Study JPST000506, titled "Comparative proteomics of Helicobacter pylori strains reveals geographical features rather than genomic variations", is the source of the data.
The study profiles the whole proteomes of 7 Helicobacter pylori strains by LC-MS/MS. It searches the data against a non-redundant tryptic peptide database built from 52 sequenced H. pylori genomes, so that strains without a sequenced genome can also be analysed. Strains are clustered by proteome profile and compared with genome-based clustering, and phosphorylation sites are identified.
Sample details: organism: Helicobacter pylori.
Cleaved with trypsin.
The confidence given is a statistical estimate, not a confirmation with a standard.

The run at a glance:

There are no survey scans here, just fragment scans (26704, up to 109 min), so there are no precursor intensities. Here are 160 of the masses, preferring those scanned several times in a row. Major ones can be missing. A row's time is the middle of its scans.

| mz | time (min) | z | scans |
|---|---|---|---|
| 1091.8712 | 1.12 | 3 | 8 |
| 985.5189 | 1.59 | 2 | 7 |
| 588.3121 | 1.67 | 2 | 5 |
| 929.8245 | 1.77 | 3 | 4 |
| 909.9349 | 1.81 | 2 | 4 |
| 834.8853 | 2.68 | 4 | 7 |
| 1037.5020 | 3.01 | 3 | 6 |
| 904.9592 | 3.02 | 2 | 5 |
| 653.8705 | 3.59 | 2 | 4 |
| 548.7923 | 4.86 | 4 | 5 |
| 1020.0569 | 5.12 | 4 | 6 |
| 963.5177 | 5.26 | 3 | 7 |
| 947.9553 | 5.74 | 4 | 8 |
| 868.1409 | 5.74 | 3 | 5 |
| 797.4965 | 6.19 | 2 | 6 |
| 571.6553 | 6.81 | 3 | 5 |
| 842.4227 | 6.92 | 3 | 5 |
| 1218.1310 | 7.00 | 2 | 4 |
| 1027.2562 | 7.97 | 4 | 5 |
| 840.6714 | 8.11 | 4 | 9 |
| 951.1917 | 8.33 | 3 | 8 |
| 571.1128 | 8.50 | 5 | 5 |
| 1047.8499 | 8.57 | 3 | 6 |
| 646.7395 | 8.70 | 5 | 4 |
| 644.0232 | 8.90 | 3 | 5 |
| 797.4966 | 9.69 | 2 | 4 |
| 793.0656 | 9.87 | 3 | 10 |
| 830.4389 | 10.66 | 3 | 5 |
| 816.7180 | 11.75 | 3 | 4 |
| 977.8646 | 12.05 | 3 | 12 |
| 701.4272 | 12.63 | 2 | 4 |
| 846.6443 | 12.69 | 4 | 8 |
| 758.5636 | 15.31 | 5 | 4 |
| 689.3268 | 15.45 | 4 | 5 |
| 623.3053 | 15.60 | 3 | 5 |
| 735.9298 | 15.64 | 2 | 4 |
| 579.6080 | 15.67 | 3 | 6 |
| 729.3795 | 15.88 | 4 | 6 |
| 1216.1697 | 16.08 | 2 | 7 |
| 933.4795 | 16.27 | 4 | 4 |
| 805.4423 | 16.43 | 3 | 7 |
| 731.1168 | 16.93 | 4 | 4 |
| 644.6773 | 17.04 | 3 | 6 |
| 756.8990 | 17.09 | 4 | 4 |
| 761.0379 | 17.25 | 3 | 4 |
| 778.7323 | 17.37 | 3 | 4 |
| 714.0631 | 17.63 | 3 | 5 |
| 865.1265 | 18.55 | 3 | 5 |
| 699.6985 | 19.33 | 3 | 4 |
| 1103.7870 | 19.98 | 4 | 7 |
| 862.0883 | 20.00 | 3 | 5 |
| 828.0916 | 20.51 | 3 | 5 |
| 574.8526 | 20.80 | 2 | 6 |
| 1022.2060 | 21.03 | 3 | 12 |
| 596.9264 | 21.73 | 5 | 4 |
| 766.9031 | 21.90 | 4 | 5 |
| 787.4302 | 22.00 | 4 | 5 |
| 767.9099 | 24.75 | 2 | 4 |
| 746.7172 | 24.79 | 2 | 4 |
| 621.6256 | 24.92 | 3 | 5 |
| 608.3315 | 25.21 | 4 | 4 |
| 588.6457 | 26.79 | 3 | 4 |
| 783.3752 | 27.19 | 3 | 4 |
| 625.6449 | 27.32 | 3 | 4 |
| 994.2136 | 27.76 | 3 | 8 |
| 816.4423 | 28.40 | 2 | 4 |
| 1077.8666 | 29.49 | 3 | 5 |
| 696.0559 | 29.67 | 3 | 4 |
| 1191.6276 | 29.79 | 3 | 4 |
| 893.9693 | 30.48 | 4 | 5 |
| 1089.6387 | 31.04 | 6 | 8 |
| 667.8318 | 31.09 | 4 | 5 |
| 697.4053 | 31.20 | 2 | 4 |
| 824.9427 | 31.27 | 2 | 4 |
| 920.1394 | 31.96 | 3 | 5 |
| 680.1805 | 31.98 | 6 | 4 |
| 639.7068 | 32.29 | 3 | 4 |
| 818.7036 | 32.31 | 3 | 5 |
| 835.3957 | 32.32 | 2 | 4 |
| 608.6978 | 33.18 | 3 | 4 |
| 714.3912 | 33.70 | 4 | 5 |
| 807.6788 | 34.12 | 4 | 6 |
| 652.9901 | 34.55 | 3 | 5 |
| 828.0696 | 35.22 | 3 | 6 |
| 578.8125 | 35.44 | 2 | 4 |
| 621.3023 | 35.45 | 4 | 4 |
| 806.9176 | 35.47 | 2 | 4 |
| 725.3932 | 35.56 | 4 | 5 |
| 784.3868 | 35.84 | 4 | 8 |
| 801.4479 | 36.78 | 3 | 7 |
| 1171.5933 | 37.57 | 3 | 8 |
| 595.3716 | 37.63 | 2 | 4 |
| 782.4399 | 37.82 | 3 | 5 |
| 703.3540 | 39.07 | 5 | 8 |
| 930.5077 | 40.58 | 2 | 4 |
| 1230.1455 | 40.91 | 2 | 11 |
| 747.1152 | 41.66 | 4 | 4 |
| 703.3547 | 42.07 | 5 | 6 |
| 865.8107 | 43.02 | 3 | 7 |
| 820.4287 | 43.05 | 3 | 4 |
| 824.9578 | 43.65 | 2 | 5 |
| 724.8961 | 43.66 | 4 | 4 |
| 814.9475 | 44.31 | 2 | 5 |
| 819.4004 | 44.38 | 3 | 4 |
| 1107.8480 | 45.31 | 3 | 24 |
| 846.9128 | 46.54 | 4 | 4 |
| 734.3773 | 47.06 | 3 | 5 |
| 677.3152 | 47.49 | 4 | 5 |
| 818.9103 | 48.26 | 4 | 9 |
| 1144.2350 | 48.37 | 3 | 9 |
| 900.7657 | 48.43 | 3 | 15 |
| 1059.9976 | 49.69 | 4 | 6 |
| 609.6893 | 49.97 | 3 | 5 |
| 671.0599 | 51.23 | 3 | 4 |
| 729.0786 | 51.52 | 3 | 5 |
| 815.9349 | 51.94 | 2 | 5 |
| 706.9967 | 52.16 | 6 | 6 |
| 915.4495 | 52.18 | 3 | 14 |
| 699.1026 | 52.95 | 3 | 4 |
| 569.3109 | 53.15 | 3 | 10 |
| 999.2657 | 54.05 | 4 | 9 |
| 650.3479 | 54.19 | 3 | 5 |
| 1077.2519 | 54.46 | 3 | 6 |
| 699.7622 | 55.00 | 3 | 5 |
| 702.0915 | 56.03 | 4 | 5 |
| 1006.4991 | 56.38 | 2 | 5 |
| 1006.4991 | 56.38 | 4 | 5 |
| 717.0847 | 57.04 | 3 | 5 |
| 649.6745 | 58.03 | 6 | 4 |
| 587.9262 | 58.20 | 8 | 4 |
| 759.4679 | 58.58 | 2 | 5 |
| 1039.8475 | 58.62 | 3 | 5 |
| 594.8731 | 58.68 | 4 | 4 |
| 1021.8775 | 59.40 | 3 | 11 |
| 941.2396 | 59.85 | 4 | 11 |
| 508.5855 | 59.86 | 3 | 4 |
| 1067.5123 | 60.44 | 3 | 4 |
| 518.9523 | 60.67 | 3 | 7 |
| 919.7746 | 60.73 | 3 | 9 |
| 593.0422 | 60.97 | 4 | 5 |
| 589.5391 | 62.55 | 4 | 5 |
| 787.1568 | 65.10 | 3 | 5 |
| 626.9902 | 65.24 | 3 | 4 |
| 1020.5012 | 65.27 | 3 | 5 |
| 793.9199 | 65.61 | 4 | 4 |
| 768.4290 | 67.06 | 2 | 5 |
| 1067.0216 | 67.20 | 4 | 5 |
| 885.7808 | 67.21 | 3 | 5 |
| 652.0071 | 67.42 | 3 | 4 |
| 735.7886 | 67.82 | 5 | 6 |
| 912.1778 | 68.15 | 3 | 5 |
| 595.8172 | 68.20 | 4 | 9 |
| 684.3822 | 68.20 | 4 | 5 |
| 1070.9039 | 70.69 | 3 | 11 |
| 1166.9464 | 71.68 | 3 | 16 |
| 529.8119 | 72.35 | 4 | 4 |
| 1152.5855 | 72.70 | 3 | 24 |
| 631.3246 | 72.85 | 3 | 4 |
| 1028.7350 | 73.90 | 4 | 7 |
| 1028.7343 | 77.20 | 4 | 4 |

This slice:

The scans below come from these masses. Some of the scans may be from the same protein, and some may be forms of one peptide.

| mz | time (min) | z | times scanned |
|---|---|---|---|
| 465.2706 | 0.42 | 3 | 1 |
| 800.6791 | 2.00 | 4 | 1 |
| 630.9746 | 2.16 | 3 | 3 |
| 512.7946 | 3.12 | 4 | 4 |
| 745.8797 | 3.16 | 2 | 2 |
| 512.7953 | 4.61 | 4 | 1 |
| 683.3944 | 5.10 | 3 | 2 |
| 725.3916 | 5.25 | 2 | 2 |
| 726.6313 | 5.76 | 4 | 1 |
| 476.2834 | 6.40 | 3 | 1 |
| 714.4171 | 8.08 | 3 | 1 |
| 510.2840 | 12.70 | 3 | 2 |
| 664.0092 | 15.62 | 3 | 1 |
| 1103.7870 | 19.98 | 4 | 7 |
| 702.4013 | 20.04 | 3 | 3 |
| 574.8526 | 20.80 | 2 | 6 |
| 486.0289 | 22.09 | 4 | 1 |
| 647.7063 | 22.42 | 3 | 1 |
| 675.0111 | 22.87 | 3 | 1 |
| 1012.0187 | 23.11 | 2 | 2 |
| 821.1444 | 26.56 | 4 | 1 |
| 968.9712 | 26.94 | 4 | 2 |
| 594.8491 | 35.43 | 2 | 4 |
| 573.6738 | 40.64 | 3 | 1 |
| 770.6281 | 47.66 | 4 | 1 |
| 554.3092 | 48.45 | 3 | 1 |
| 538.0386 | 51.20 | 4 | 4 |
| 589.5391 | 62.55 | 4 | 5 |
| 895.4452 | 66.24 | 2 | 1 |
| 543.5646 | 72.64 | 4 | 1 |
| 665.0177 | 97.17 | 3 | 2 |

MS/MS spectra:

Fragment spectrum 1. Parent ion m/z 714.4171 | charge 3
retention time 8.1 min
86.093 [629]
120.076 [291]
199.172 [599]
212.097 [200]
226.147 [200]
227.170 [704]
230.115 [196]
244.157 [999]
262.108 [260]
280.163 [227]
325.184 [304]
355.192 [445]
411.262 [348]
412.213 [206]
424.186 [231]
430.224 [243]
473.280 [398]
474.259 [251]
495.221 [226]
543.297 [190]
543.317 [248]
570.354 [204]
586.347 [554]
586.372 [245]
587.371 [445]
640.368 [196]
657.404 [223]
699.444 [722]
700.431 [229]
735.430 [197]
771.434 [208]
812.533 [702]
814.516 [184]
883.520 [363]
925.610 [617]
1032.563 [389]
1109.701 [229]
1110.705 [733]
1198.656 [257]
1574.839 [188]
Fragment ions:
244.157 y2
1110.705 y10 iso1
699.444 y6
227.170 b2
812.533 y7
86.093 a1
925.610 y8
586.347 y5
355.192 y3-NH3
473.280 y4
411.262 int PSLL
1198.656 b11-NH3
543.317 b5
1109.701 y10
230.115 int TQ
Candidate sequences:
- ILSTQINFNPSLLLLTQPK with an M+1 precursor - 40%
- ILSTQIN[Deamidated]FNPSLLLLTQPK - 35%
- ILSTQINFN[Deamidated]PSLLLLTQPK - 5%

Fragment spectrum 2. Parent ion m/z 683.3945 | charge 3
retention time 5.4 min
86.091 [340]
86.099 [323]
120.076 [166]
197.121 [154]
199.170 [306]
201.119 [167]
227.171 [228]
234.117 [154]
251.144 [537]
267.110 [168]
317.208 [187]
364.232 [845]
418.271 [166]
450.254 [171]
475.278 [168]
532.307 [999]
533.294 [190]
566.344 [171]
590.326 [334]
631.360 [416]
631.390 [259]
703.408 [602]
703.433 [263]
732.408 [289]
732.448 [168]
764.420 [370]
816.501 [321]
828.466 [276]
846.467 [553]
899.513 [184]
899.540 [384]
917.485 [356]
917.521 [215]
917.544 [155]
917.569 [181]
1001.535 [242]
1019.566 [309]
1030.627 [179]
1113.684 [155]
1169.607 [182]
Fragment ions:
532.307 y6
364.232 b3
703.408 b6
846.467 y9
251.144 b2
899.540 b8-H2O
590.326 b5
86.099 a1
816.501 b7
732.408 y8
828.466 y9-H2O
631.390 y7
1001.535 y11-NH3
227.171 int IL
917.521 y10
317.208 y3
899.513 y18^2
1030.627 b9
450.254 b8-H2O^2
566.344 b10^2
475.278 y5
201.119 y4-NH3^2
418.271 y4
917.544 b8
1113.684 b10-H2O
Candidate sequences:
- LHLPEILTLTANTVGGTLGK - 99%

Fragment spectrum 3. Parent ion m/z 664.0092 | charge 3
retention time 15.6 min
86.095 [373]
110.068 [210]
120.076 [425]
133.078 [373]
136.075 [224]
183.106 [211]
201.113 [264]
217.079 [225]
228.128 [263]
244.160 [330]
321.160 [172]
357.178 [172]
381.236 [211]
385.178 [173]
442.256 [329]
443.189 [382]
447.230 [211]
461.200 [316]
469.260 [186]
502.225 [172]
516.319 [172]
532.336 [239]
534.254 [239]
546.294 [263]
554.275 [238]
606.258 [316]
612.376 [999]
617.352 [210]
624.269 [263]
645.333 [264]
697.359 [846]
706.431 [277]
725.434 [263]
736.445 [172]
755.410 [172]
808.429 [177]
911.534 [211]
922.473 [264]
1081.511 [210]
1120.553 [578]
Fragment ions:
612.376 y6
443.189 b4-H2O
86.095 Imm-L/I
244.160 y2
442.256 y4
461.200 b4
606.258 b5-H2O
624.269 b5
725.434 y7
136.075 Imm-Y
911.534 y9
357.178 int LNE
Candidate sequences:
- [Gln->pyro-Glu]-QTFTYLNEVDAIGLPTPK - 90%

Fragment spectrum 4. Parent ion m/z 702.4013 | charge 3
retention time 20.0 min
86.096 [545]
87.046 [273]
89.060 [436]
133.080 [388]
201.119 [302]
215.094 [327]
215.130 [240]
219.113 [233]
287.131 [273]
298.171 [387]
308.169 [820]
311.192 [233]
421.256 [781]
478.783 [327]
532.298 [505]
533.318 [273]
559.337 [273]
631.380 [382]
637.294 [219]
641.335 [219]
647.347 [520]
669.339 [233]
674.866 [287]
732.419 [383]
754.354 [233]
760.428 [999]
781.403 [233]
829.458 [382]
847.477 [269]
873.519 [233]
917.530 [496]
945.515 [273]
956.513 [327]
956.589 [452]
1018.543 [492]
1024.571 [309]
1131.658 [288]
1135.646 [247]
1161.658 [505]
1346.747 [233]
Fragment ions:
760.428 b6
308.169 b2
421.256 b3
86.096 Imm-L/I
647.347 b5
532.298 y6
1018.543 y11
732.419 y8
631.380 y7
829.458 y9-NH3
478.783 b8-H2O^2
201.119 y4-NH3^2
1131.658 y12
287.131 int TAN
873.519 b7
Candidate sequences:
- [Carbamidomethyl]-LHLPEILTLTANTVGGTLGK - 40%
- LH[Carbamidomethyl]LPEILTLTANTVGGTLGK - 30%

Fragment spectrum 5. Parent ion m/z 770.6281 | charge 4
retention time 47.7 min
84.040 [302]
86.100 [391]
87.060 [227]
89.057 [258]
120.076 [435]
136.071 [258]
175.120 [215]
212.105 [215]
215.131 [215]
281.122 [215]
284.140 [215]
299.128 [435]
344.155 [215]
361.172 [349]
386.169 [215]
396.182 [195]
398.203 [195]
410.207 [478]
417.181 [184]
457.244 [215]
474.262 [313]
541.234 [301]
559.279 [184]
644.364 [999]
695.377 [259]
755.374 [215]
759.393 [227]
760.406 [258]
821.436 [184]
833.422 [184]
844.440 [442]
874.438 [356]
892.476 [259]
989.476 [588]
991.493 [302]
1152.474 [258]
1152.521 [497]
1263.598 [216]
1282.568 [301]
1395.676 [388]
Fragment ions:
644.364 y6
989.476 y9
1152.521 y10
410.207 b4-H2O
844.440 b8
874.438 y8
361.172 y3
474.262 y4
991.493 b9
541.234 b5-H2O
759.393 y7
1263.598 y11-H2O
175.120 y1
212.105 int PN
344.155 y3-NH3
386.169 int SPNS
457.244 y4-NH3
396.182 int PNSP
398.203 int NSPV
Candidate sequences:
- EQLGMLATFISPNSPVIEYDDDGLIGER - 75%
- EQLGMLTAFISPNSPVIEYDDDGLIGER - 15%

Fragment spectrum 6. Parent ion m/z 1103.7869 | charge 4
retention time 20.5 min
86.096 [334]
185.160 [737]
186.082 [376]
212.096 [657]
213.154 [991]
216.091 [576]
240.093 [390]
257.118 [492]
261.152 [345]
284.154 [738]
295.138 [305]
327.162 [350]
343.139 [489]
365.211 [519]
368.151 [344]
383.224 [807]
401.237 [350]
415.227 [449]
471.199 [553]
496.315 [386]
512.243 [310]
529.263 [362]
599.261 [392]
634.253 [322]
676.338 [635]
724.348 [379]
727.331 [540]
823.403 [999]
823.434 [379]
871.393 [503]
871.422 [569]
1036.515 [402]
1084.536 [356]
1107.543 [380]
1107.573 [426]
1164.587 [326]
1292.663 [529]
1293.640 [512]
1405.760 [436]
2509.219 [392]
Fragment ions: -
Candidate sequences: unknown

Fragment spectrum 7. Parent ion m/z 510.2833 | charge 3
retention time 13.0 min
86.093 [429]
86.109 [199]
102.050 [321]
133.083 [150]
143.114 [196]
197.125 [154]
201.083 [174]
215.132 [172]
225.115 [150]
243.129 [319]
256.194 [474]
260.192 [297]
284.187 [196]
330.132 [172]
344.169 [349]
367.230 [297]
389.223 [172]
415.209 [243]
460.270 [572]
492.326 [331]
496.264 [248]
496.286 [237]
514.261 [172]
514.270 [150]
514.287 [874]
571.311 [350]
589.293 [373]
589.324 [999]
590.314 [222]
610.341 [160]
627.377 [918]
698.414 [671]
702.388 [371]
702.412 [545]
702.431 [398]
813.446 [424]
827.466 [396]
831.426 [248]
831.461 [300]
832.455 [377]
Fragment ions:
589.324 y5
627.377 b5
514.287 b4
698.414 b6
460.270 y4
702.412 y6
256.194 a2
813.446 y7-H2O
827.466 b7
571.311 y5-H2O
831.461 y7
260.192 y2
367.230 b3-H2O
496.286 b4-H2O
143.114 a1
284.187 b2
330.132 int EAE
Candidate sequences:
- [Carbamidomethyl]-LLTELAELEAEIK - 35%
- [Carbamidomethyl]-LLTELAEIEAEIK - 35%

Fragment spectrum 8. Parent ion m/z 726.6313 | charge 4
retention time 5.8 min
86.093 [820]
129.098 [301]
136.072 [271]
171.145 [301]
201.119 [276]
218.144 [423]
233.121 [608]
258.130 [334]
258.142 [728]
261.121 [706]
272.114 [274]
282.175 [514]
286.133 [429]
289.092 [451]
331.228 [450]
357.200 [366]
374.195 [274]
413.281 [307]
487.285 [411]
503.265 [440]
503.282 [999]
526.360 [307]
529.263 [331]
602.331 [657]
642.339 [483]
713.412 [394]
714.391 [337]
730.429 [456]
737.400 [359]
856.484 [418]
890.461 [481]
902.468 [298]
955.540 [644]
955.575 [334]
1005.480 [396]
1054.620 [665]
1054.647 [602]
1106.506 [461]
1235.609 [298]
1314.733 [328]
Fragment ions:
503.282 y5
86.093 Imm-L/I
602.331 y6
890.461 y8
1106.506 y10
730.429 y7
331.228 y3
218.144 y2
487.285 int PYLI
1005.480 y9
357.200 y7-NH3^2
129.098 y1-H2O
201.119 y2-NH3
Candidate sequences:
- VITLIGQN[Deamidated]EVPYLILETDC[Carbamidomethyl]QVGDIAK with an M+1 precursor - 50%
- VITLIGQNEVPYLILETDC[Carbamidomethyl]QVGDIAK with an M+2 precursor - 25%
- VITLIGQ[Deamidated]NEVPYLILETDC[Carbamidomethyl]QVGDIAK with an M+1 precursor - 10%

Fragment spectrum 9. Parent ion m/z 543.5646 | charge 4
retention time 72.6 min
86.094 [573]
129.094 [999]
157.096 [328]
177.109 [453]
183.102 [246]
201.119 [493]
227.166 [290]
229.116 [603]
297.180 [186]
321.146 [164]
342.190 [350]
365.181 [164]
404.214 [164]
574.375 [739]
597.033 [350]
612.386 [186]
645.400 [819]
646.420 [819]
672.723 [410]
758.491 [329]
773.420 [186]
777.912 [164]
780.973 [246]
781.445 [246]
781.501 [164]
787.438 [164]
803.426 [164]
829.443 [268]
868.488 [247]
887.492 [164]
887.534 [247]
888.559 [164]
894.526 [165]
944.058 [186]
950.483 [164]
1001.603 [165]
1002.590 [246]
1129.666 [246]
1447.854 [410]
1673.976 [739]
Fragment ions:
645.400 y6
574.375 y5
1673.976 y15
86.094 Imm-L/I
758.491 y7
157.096 b2
887.534 y8
780.973 y14^2
1129.666 y10
1001.603 y9
Candidate sequences:
- GVLDLLNFGLKNELASLAKR - 90%

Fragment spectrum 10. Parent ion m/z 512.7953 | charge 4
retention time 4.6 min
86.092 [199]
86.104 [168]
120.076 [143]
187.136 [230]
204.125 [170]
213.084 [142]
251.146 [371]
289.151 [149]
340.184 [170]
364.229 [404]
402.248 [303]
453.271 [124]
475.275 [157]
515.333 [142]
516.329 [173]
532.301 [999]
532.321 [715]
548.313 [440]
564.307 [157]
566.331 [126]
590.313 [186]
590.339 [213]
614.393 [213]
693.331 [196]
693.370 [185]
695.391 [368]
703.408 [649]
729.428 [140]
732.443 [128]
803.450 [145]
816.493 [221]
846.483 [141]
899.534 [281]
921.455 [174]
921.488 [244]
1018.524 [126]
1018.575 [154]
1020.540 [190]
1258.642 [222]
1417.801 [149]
The same neutral mass as scan 2, in a different charge state. The peaks in common include that scan's b3, b5, b6, b7, b10^2, y5, y6 and y9.
Fragment ions:
532.301 y6
703.408 b6
364.229 b3
251.146 b2
899.534 y18^2
816.493 b7
590.339 b5
86.092 a1
204.125 y2
340.184 int LPE
475.275 y5
1018.575 y11
1417.801 b13
846.483 y9
732.443 y8
566.331 b10^2
453.271 int LPEI
Candidate sequences:
- LHLPEILTLTANTVGGTLGK - 99%

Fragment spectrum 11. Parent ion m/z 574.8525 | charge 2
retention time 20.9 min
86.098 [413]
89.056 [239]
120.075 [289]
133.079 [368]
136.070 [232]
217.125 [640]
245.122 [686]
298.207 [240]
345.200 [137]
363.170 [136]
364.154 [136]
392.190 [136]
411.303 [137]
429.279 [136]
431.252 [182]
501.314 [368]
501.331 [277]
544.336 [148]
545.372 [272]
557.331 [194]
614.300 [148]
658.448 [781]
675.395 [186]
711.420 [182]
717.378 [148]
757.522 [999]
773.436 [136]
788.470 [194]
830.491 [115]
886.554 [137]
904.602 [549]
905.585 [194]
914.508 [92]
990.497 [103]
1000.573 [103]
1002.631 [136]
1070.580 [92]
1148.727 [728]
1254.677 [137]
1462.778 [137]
Fragment ions:
757.522 y7
658.448 y6
1148.727 precursor
245.122 b2
904.602 y8
86.098 Imm-L/I
501.331 y9^2
545.372 y5
788.470 b7
675.395 b6
411.303 int IALL
886.554 y8-H2O
392.190 b3
1002.631 b9
Candidate sequences:
- FPFVIALLTK - 99%

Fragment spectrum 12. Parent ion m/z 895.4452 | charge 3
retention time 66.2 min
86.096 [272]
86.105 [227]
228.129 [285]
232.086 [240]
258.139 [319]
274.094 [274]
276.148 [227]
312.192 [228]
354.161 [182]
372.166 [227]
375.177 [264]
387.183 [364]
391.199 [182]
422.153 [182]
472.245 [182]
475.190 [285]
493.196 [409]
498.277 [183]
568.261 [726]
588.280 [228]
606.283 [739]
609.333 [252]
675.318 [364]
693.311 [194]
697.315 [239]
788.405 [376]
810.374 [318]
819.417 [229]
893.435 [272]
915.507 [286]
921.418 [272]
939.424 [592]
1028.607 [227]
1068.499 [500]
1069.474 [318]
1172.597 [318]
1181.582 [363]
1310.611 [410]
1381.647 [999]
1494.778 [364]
Fragment ions:
1381.647 y11
606.283 b5
568.261 y4
939.424 y7
1068.499 y8
1310.611 y10
493.196 b4
788.405 b7-H2O
387.183 y3-H2O
675.318 b6-H2O
1494.778 y12
1181.582 y9
258.139 y2-H2O
810.374 y6
1172.597 b11-H2O
475.190 b4-H2O
86.096 Imm-L/I
893.435 b8
921.418 y7-H2O
232.086 b2
697.315 y5
588.280 b5-H2O
276.148 y2
693.311 b6
422.153 int EYE
Candidate sequences:
- [Carbamidomethyl]-SSFNISLSPSLLAEIEEIEYEEK - 65%

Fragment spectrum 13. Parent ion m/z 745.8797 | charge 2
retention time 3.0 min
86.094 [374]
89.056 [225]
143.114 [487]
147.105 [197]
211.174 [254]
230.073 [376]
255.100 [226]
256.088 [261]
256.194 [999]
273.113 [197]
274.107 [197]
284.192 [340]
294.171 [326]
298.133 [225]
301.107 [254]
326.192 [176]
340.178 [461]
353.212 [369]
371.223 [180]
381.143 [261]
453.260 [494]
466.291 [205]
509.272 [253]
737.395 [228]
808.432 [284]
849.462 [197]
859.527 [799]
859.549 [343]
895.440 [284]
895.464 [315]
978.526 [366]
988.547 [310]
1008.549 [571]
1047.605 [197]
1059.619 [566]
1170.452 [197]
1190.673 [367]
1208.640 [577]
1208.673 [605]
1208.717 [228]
Fragment ions:
859.527 y7
1059.619 y9
453.260 int PLEI
340.178 int EPL
230.073 b3
86.094 Imm-L/I
1190.673 y10
294.171 y2
988.547 y8
301.107 b4
737.395 precursor-NH3^2
298.133 int AEP
147.105 y1
273.113 a4
Candidate sequences:
- GDGAMAEPLEILFK - 90%

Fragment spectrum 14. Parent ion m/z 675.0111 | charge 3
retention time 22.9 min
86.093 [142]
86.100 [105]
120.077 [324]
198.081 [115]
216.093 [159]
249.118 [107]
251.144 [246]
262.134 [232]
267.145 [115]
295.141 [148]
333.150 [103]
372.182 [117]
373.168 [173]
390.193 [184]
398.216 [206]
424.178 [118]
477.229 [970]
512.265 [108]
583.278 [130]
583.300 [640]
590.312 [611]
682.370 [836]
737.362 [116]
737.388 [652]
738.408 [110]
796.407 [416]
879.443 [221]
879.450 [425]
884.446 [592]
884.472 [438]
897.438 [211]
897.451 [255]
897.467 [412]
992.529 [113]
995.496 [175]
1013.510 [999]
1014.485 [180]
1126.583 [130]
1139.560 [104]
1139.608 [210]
Fragment ions:
1013.510 y8
477.229 y4
682.370 b6
737.388 y6
583.300 b5
590.312 y5
884.446 y7
879.450 b8-H2O
796.407 b7
897.451 b8
251.144 b2
262.134 y2
1139.608 b10
398.216 b3
390.193 y3
995.496 y8-H2O
373.168 y3-NH3
216.093 int NT
295.141 int FF
86.093 Imm-L/I
1126.583 y9
372.182 y3-H2O
267.145 int FF-CO
992.529 b9-H2O
512.265 b4
333.150 int FNA
Candidate sequences:
- IHFNAVNTLEFFLSQDK - 99%

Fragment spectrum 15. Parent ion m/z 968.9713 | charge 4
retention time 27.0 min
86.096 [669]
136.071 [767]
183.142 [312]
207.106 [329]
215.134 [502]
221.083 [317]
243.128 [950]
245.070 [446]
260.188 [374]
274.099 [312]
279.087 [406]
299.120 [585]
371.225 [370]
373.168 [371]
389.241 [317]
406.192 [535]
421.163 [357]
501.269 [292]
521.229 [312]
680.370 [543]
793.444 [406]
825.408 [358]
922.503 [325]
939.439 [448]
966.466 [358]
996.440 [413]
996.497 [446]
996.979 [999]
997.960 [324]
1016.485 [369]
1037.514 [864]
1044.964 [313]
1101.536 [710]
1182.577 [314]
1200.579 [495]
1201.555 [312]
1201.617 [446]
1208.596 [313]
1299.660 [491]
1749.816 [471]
Fragment ions:
243.128 b2
1037.514 y8
1101.536 b18^2
86.096 Imm-L/I
680.370 y5
406.192 b3
215.134 a2
1200.579 y9
1299.660 y10
996.440 b16^2
793.444 y6
260.188 y2
373.168 int VSDA
371.225 y3-H2O
922.503 y7
389.241 y3
1182.577 y9-H2O
1044.964 b17^2
1208.596 b10
274.099 int SDA
521.229 int YDEL
501.269 b4-H2O
Candidate sequences:
- IEYLNTLSHHYYNLDDPIVSDAVYDELYQELK - 90%

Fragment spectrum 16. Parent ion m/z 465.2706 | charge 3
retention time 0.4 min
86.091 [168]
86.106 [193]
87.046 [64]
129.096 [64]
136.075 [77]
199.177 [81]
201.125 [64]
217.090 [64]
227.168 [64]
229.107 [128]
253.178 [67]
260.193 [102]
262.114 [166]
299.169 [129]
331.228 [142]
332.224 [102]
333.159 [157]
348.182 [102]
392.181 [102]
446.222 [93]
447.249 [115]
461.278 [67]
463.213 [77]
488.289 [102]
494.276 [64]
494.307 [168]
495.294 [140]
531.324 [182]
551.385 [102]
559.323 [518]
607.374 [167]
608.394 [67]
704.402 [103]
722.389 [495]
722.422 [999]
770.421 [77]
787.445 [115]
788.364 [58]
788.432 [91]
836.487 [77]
Fragment ions:
722.422 y6
559.323 b5
531.324 a5
494.307 y4
607.374 y5
262.114 int FN
333.159 int FNA
331.228 y3
299.169 int NAL
787.445 b7
704.402 y6-H2O
260.193 y2
392.181 int DLY
488.289 b4
199.177 a2
136.075 Imm-Y
463.213 int DLYA
770.421 b7-NH3
461.278 int LYAL
227.168 b2
Candidate sequences:
- LIFNALDLYALK - 99%

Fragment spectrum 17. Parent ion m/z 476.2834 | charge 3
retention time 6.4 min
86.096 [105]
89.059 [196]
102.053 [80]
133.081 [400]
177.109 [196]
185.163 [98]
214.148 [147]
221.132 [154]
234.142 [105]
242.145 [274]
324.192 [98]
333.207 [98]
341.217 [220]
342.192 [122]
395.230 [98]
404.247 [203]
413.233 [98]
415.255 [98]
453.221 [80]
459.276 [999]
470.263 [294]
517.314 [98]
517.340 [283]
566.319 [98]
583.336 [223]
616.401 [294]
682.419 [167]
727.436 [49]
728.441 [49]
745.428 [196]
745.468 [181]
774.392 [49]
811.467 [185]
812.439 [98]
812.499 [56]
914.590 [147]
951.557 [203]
Fragment ions:
470.263 b4
616.401 y6
517.340 y5
242.145 b2
583.336 b5
341.217 b3
404.247 y4
745.428 y7
811.467 b7
682.419 b6
214.148 a2
86.096 Imm-L/I
234.142 y2
333.207 y3
413.233 int EVLA
102.053 Imm-E
728.441 y7-NH3
727.436 y7-H2O
Candidate sequences:
- [Carbamidomethyl]-ALVELVEVLAVSK - 75%

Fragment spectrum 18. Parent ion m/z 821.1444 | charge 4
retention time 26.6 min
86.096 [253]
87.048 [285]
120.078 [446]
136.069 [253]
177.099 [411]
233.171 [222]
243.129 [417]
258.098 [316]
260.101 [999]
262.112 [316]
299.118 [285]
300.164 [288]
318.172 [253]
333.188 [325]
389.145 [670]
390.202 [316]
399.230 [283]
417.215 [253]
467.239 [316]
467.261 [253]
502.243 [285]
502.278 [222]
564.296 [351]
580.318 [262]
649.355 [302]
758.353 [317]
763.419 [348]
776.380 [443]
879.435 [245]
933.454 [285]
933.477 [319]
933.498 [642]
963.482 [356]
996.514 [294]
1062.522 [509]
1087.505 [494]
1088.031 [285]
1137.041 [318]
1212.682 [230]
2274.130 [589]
Fragment ions:
260.101 b2
389.145 b3
1087.505 y20^2
120.078 Imm-F
963.482 y8
1137.041 y21^2
758.353 y21^3
262.112 int GFG
390.202 int EFL
86.096 Imm-L/I
318.172 y5-NH3^2
Candidate sequences:
- MQEFLGFGVVGNFAGHLEQAGESHSFINMK - 60%

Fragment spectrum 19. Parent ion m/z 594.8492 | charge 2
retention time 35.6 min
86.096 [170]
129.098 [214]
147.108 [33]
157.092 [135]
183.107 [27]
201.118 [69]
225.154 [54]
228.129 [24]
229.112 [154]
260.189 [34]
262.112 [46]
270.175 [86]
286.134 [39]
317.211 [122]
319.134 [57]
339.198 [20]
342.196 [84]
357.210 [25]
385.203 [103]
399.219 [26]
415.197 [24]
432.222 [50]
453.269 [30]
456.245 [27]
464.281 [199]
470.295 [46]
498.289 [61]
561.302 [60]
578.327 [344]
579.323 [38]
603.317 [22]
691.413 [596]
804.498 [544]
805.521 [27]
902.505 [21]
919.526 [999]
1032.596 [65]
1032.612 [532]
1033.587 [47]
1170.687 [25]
Fragment ions:
919.526 y8
691.413 y6
804.498 y7
1032.612 y9
578.327 y5
129.098 a2
464.281 y4
86.096 Imm-L/I
229.112 int LD
157.092 b2
317.211 y3
385.203 b4
270.175 b3
342.196 int LDL
201.118 int LD-CO
498.289 b5
561.302 y5-NH3
319.134 int NFG
432.222 int LNFG
470.295 a5
262.112 int NF
579.323 y5 iso1
260.189 y2
147.108 y1
456.245 int DLLN
357.210 a4
228.129 int LN
902.505 y8-NH3
Candidate sequences:
- GVLDLLNFGLK - 99%

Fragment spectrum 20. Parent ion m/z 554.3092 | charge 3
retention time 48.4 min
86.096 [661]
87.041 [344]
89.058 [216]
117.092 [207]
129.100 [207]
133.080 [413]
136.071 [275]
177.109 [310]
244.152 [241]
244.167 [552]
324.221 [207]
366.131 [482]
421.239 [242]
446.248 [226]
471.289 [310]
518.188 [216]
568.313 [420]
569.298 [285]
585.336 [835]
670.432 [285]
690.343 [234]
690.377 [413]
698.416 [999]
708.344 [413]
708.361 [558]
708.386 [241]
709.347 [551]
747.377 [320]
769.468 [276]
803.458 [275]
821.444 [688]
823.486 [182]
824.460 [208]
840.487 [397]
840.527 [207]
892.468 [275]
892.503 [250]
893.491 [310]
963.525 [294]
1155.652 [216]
Fragment ions:
698.416 b6
585.336 b5
821.444 y7
86.096 Imm-L/I
708.361 y6
244.167 y2
366.131 int SDY
568.313 b5-NH3
840.487 b8
471.289 b4
963.525 y9
670.432 a6
769.468 b7
803.458 y7-H2O
892.468 y8
690.343 y6-H2O
1155.652 b11
324.221 b3
129.100 y1-H2O
823.486 b8-NH3
Candidate sequences:
- PLLFNLAAISDYVPK - 99%

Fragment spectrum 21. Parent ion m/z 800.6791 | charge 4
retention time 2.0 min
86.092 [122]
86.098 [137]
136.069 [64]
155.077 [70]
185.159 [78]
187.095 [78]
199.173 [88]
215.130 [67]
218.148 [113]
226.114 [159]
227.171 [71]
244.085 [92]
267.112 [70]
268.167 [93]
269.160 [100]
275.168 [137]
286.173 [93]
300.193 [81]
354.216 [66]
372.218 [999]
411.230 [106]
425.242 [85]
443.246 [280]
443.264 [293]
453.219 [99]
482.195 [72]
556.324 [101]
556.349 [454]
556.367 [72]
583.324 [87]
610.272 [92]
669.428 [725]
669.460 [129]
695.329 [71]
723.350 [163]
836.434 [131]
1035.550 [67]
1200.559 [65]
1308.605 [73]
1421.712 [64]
Fragment ions:
372.218 y4
669.428 y7
556.349 y6
443.264 y5
226.114 int APG
275.168 y3
86.098 Imm-L/I
218.148 y2
268.167 b3-H2O
286.173 b3
300.193 int SVL
482.195 int SQEH
227.171 int II
155.077 int PG
1035.550 y20-NH3^2
354.216 y4-H2O
1200.559 b11
Candidate sequences:
- VSVLENDNEISQEHQIIGLANNLLIAPGAK - 90%

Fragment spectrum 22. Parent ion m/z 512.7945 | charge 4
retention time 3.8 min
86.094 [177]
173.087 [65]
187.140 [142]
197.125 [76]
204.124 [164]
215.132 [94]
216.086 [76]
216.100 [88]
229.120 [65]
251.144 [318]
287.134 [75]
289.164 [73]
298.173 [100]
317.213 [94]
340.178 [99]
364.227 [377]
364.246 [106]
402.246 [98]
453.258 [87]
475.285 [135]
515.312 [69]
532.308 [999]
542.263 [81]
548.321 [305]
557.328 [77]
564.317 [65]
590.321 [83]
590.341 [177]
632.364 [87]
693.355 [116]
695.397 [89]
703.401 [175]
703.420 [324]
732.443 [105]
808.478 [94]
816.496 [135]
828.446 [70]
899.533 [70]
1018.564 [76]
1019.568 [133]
Same precursor as scan 10. Recurring here: scan 10's b3, b6, b7, y5, y6, y8, y11 and y18^2.
Fragment ions:
532.308 y6
364.227 b3
703.420 b6
251.144 b2
86.094 Imm-L/I
816.496 b7
475.285 y5
732.443 y8
317.213 y3
216.100 int NT
590.321 b5
557.328 b10-H2O^2
1018.564 y11
287.134 int TAN
899.533 y18^2
828.446 y9-H2O
Candidate sequences:
- LHLPEILTLTANTVGGTLGK - 99%

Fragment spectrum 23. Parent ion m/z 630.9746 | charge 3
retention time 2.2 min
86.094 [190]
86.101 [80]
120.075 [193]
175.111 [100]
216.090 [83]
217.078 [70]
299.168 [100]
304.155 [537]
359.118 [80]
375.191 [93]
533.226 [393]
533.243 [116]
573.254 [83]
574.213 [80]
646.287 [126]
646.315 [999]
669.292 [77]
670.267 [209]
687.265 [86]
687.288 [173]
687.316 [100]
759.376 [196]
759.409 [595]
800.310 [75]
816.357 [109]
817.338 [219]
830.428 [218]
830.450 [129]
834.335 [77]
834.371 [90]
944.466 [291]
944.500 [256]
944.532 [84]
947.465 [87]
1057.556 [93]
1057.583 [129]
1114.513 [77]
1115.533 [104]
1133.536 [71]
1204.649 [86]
Fragment ions:
646.315 y5
759.409 y6
304.155 y2
533.226 y4
944.466 y8
817.338 b7-NH3
830.428 y7
670.267 b6-NH3
86.094 Imm-L/I
687.288 b6
816.357 b7-H2O
1115.533 b10-NH3
175.111 y1
299.168 int LNA
1057.556 y9
834.371 b7
947.465 b8
1204.649 y10
216.090 b2
359.118 int DEN
574.213 b5
669.292 b6-H2O
1114.513 b10-H2O
217.078 int TD
Candidate sequences:
- NTDENLFLNALLNDER - 99%

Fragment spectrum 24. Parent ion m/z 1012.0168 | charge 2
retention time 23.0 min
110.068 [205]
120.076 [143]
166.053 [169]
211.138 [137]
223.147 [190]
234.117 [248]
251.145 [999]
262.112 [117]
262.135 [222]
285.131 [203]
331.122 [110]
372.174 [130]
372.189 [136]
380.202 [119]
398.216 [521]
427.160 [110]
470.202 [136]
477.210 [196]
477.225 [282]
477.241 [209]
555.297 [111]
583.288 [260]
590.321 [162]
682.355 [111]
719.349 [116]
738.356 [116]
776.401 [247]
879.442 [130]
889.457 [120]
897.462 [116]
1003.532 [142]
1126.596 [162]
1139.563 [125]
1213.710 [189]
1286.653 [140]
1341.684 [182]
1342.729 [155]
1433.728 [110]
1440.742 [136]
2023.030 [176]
Same neutral mass as scan 14, at another charge and at about the same time. The peaks in common include that scan's b3, b5, b6, b8, y2, y4, y5 and y9.
Fragment ions:
251.145 b2
398.216 b3
477.225 y4
583.288 b5
262.135 y2
110.068 Imm-H
285.131 int HF
223.147 a2
1341.684 y11
2023.030 precursor
590.321 y5
1126.596 y9
1003.532 precursor-NH3^2
1286.653 b11
372.189 y3-H2O
1440.742 y12
879.442 b8-H2O
1139.563 b10
380.202 b3-H2O
897.462 b8
719.349 y6-H2O
555.297 y9-NH3^2
682.355 b6
331.122 int SQD
1433.728 b12
Candidate sequences:
- IHFNAVNTLEFFLSQDK - 99%

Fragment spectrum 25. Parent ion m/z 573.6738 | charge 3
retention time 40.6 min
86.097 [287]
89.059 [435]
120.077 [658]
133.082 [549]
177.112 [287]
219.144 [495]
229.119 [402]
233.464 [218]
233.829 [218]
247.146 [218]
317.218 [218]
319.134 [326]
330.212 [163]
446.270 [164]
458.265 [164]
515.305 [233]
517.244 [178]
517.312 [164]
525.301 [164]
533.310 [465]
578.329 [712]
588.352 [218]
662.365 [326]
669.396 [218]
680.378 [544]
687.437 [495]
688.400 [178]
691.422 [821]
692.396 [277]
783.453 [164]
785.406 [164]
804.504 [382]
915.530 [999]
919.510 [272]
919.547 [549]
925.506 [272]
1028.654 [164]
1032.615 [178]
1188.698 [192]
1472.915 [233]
Compared with scan 19, the neutral mass is about 530.32 Da heavier. Shared peaks include scan 19's y3, y5, y6, y7, y8 and y9. Moved by the same mass: that scan's b4 to 915.530 (b8 here).
Fragment ions:
915.530 b8
691.422 y6
578.329 y5
120.077 a1
219.144 a2
687.437 b6
229.119 int LD
804.504 y7
86.097 Imm-L/I
919.510 y8
1472.915 y13
247.146 b2
317.218 y3
588.352 b5
669.396 b6-H2O
1188.698 y11
1032.615 y9
458.265 b8^2
783.453 b7-NH3
1028.654 b9
Candidate sequences:
- FVVK[Carbamidomethyl]GVLDLLNFGLK - 65%
- [Carbamidomethyl]-FVVKGVLDLLNFGLK - 5%

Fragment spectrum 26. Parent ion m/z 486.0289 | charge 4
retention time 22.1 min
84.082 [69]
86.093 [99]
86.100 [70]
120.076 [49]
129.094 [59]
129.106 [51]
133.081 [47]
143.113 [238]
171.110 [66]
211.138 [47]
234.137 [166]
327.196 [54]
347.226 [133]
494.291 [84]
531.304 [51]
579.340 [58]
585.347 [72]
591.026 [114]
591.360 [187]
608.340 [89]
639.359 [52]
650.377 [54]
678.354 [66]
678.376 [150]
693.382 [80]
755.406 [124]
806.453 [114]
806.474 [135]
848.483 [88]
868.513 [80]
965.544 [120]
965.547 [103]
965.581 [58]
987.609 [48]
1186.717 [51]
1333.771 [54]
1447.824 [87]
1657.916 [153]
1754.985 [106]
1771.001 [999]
Fragment ions:
1771.001 y14
143.113 a2
591.360 y14^3 iso1
234.137 y2
1657.916 y13
347.226 y3
755.406 y6
965.544 y8
591.026 y14^3
608.340 y5
848.483 b7
1447.824 b12
494.291 y4
868.513 y7
585.347 b10-NH3^2
84.082 Imm-K-NH3
171.110 b2
579.340 int RFFK
1333.771 b11
531.304 int LNRF
1186.717 b10
Candidate sequences:
- GLLNRFFKPLFNFISK - 99%

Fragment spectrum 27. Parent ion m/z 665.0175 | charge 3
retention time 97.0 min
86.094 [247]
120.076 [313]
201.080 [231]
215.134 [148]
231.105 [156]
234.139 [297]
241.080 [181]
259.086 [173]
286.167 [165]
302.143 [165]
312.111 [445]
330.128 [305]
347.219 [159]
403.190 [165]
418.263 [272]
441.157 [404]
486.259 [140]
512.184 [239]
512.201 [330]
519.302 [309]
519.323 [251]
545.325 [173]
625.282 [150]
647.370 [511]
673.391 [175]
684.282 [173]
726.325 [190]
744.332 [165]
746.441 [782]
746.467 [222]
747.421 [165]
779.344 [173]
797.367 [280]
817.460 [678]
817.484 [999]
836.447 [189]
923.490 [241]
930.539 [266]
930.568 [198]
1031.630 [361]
Fragment ions:
312.111 b3-H2O
441.157 b4-H2O
512.201 b5-H2O
330.128 b3
234.139 y2
418.263 y4
519.323 y5
86.094 Imm-L/I
923.490 y18-H2O^2
201.080 b2
747.421 y7
302.143 a3
347.219 y3
Candidate sequences:
- EAEEAVNAFTLAVETALSK - 90%

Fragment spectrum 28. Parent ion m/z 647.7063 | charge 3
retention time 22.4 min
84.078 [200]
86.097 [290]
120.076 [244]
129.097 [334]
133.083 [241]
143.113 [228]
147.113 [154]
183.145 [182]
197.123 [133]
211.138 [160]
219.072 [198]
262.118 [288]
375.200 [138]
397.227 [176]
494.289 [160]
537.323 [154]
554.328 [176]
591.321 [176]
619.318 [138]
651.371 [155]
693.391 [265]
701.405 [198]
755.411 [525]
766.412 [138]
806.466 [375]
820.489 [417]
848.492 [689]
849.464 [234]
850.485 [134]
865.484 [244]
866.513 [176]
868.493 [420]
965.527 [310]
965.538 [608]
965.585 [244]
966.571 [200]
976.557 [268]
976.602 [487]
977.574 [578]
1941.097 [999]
The same neutral mass as scan 26, in a different charge state and at about the same time. Shared peaks include scan 26's b7, y4, y6, y7 and y8.
Fragment ions:
1941.097 precursor
848.492 b7
965.538 y8
755.411 y6
868.493 y7
820.489 y13-H2O^2
86.097 Imm-L/I
262.118 int FN
976.557 b8
143.113 a2
84.078 Imm-K-NH3
701.405 b6
591.321 y5-NH3
554.328 b5
494.289 y4
537.323 b9^2
147.113 y1
619.318 int PLFNF
375.200 int LFN
850.485 y7-H2O
Candidate sequences:
- GLLNRFFKPLFNFISK - 99%

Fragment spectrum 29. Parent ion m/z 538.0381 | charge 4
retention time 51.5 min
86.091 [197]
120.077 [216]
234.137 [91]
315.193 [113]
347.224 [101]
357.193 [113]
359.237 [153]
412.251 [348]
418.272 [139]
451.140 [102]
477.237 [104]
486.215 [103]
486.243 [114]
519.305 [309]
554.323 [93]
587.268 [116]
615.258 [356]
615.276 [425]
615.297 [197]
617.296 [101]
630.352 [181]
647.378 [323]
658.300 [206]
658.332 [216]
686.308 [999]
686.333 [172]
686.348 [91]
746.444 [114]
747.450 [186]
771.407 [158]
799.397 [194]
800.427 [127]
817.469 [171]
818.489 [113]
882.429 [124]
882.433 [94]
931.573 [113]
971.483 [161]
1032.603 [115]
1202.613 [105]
Compared with scan 27, the neutral mass is about 156.09 Da heavier. The peaks in common include scan 27's y2, y3 and y4.
Fragment ions:
686.308 b6
615.276 b5
519.305 y5
658.332 a6
747.450 y7
630.352 y6-H2O
418.272 y4
800.427 y8-H2O
882.429 b8-NH3
1032.603 y10
486.243 b4
818.489 y8
357.193 b3
931.573 y9
477.237 b9-NH3^2
347.224 y3
234.137 y2
Candidate sequences:
- REAEEAVNAFTLAVETALSK - 99%

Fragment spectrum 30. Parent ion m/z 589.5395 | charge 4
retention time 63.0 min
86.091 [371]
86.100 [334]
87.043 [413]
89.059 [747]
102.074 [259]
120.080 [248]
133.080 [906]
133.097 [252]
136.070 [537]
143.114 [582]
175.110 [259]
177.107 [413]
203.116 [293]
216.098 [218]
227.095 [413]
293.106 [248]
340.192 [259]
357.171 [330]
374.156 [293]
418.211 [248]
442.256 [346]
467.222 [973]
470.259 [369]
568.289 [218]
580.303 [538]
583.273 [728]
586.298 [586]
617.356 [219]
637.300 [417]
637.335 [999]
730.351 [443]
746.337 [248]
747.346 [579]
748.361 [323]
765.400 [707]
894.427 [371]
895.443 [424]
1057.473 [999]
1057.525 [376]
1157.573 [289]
Fragment ions:
637.335 y5
1057.473 y8
467.222 y3
583.273 int PEINE
765.400 y6
143.114 a2
747.346 y6-H2O
580.303 y4
895.443 y7 iso1
1057.525 y17^2
894.427 y7
470.259 b5
357.171 b4
748.361 y6-NH3
120.080 Imm-F
Candidate sequences:
- GLADIFPEINEVYEQGLYER - 90%

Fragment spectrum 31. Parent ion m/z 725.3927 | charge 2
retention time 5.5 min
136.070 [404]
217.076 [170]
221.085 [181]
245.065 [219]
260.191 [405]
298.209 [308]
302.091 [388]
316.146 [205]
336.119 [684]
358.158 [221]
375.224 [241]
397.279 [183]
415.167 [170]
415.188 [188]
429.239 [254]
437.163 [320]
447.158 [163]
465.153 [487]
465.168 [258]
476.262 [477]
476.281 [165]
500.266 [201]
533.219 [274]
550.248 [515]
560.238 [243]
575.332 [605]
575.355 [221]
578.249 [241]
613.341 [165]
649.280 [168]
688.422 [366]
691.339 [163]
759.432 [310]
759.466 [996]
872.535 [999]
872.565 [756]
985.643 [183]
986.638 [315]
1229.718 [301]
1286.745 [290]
Fragment ions:
872.535 y8
759.466 y7
336.119 b3
575.332 y5
550.248 a5
476.262 y4
260.191 y2
136.070 a1
688.422 y6
437.163 a4
298.209 int IIA
1229.718 y11
1286.745 y12
465.168 b4
429.239 int IVTD
560.238 b5-H2O
375.224 y3
578.249 b5
358.158 int DEI
316.146 int VTD
415.188 int GDEI
397.279 int IAIV
985.643 y9
221.085 b2
691.339 b6
447.158 b4-H2O
Candidate sequences:
- YGDEIIAIVTDLK - 99%

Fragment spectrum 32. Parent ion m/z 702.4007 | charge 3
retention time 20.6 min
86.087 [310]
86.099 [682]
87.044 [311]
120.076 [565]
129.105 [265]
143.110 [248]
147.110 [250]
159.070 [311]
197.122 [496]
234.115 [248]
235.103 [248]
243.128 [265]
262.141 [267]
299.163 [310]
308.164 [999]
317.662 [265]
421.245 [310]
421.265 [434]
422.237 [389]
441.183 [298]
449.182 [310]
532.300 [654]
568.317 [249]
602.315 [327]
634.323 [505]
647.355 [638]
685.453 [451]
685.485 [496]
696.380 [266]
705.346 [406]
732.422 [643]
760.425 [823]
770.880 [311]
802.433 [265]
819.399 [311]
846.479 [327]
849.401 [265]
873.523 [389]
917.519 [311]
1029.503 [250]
Relative to scan 2, the neutral mass is about 57.02 Da heavier. The peaks in common include that scan's y6, y8, y9 and y10. Moved by the same mass: scan 2's b2 to 308.164, b5 to 647.355, b6 to 760.425, b7 to 873.523.
Fragment ions:
308.164 b2
760.425 b6
86.099 Imm-L/I
532.300 y6
732.422 y8
647.355 b5
421.265 b3
873.523 b7
846.479 y9
917.519 y10
696.380 precursor-H2O^3
129.105 y1-H2O
147.110 y1
Candidate sequences:
- [Carbamidomethyl]-LHLPEILTLTANTVGGTLGK - 60%
- LH[Carbamidomethyl]LPEILTLTANTVGGTLGK - 10%

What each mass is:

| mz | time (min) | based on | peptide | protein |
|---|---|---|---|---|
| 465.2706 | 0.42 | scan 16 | LIFNALDLYALK | ligA |
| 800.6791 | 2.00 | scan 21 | VSVLENDNEISQEHQIIGLANNLLIAPGAK | murB |
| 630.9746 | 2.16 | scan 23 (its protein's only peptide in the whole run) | NTDENLFLNALLNDER | purB (rests on one peptide) |
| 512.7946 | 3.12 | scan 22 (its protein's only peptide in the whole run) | LHLPEILTLTANTVGGTLGK | L-lactate permease (A0AAE7ARE4) (rests on one peptide) |
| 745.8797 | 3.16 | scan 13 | GDGAMAEPLEILFK | coaBC |
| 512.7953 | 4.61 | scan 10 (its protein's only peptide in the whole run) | LHLPEILTLTANTVGGTLGK | L-lactate permease (A0AAE7ARE4) (rests on one peptide) |
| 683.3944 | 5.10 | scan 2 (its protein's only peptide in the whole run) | LHLPEILTLTANTVGGTLGK | L-lactate permease (A0AAE7ARE4) (rests on one peptide) |
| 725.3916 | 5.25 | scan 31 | YGDEIIAIVTDLK | Penta-phosphate guanosine-3'-pyrophosphohydrolase (A0A4Y4WU36) |
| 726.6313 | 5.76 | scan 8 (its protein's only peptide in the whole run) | VITLIGQN[Deamidated]EVPYLILETDC[Carbamidomethyl]QVGDIAK with an M+1 precursor (uncertain) | Uncharacterized protein (A0A238GWC6) (rests on one peptide) |
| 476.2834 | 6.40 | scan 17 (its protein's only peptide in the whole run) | [Carbamidomethyl]-ALVELVEVLAVSK (uncertain) | rplU, if the peptide is right (rests on one peptide) |
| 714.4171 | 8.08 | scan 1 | ILSTQINFNPSLLLLTQPK with an M+1 precursor (modification uncertain) | IS701 family transposase (A0A7K1P217) |
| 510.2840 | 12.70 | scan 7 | [Carbamidomethyl]-LLTELAELEAEIK (only a guess) | Ribbon-helix-helix protein, CopG family (A0A1V3A560), if the peptide is right |
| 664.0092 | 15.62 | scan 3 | [Gln->pyro-Glu]-QTFTYLNEVDAIGLPTPK | mutS2 |
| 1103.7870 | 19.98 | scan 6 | unlabelled | - |
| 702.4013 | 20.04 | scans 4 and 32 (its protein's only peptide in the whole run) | [Carbamidomethyl]-LHLPEILTLTANTVGGTLGK (uncertain) | L-lactate permease (A0AAE7ARE4), if the peptide is right (rests on one peptide) |
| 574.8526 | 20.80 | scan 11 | FPFVIALLTK | IS701 family transposase (A0A7K1P217) |
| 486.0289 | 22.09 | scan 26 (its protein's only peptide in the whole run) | GLLNRFFKPLFNFISK | Nickel/cobalt efflux system (A0A1Q2QDZ8) (rests on one peptide) |
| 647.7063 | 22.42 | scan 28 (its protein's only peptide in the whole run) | GLLNRFFKPLFNFISK | Nickel/cobalt efflux system (A0A1Q2QDZ8) (rests on one peptide) |
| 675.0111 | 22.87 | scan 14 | IHFNAVNTLEFFLSQDK | zwf |
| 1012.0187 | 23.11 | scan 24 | IHFNAVNTLEFFLSQDK | zwf |
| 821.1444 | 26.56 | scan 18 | MQEFLGFGVVGNFAGHLEQAGESHSFINMK (uncertain) | Valyl-tRNA synthetase (A0AB37V114), if the peptide is right |
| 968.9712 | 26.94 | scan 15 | IEYLNTLSHHYYNLDDPIVSDAVYDELYQELK | a variant or close relative of ligA |
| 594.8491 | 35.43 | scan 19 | GVLDLLNFGLK | Polyisoprenoid-binding protein (A0A0L0QDQ7) |
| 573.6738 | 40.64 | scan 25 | FVVK[Carbamidomethyl]GVLDLLNFGLK (uncertain) | Polyisoprenoid-binding protein (A0A0L0QDQ7), if the peptide is right |
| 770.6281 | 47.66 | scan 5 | EQLGMLATFISPNSPVIEYDDDGLIGER (uncertain) | - |
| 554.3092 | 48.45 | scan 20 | PLLFNLAAISDYVPK | coaBC |
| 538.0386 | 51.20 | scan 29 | REAEEAVNAFTLAVETALSK | DNA-binding protein HU (A0ABD7CCD5) |
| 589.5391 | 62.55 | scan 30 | GLADIFPEINEVYEQGLYER | ParB/RepB/Spo0J family partition protein (A0A1Q2Q781) |
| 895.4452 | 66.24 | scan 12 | [Carbamidomethyl]-SSFNISLSPSLLAEIEEIEYEEK (uncertain) | Ribbon-helix-helix protein, CopG family (A0A1V3A560), if the peptide is right |
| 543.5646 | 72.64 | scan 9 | GVLDLLNFGLKNELASLAKR | Polyisoprenoid-binding protein (A0A0L0QDQ7) |
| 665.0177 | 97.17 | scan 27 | EAEEAVNAFTLAVETALSK | DNA-binding protein HU (A0ABD7CCD5) |

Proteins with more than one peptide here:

- Scans 1 and 11: 2 peptides of IS701 family transposase (F7218_07285, A0A7K1P217). These scans cover residues 168-177 and 319-337 of its 429 residues.
- Scans 9 and 19: 2 peptides of Polyisoprenoid-binding protein (F7218_01010, A0A0L0QDQ7). These scans cover residues 142-161 of its 184 residues. Scan 25 may belong here too.
- Scans 13 and 20: 2 peptides of Coenzyme A biosynthesis bifunctional protein CoaBC (coaBC, A0ABD7CDD0). These scans cover residues 178-191 and 291-305 of its 425 residues.
- Scans 15 and 16: 2 peptides of DNA ligase (ligA, A0A7K1P1I3) or of its close relatives.
- Scans 27 and 29: 2 peptides of DNA-binding protein HU (HGK51_04090, A0ABD7CCD5). These scans cover residues 20-39 of its 94 residues.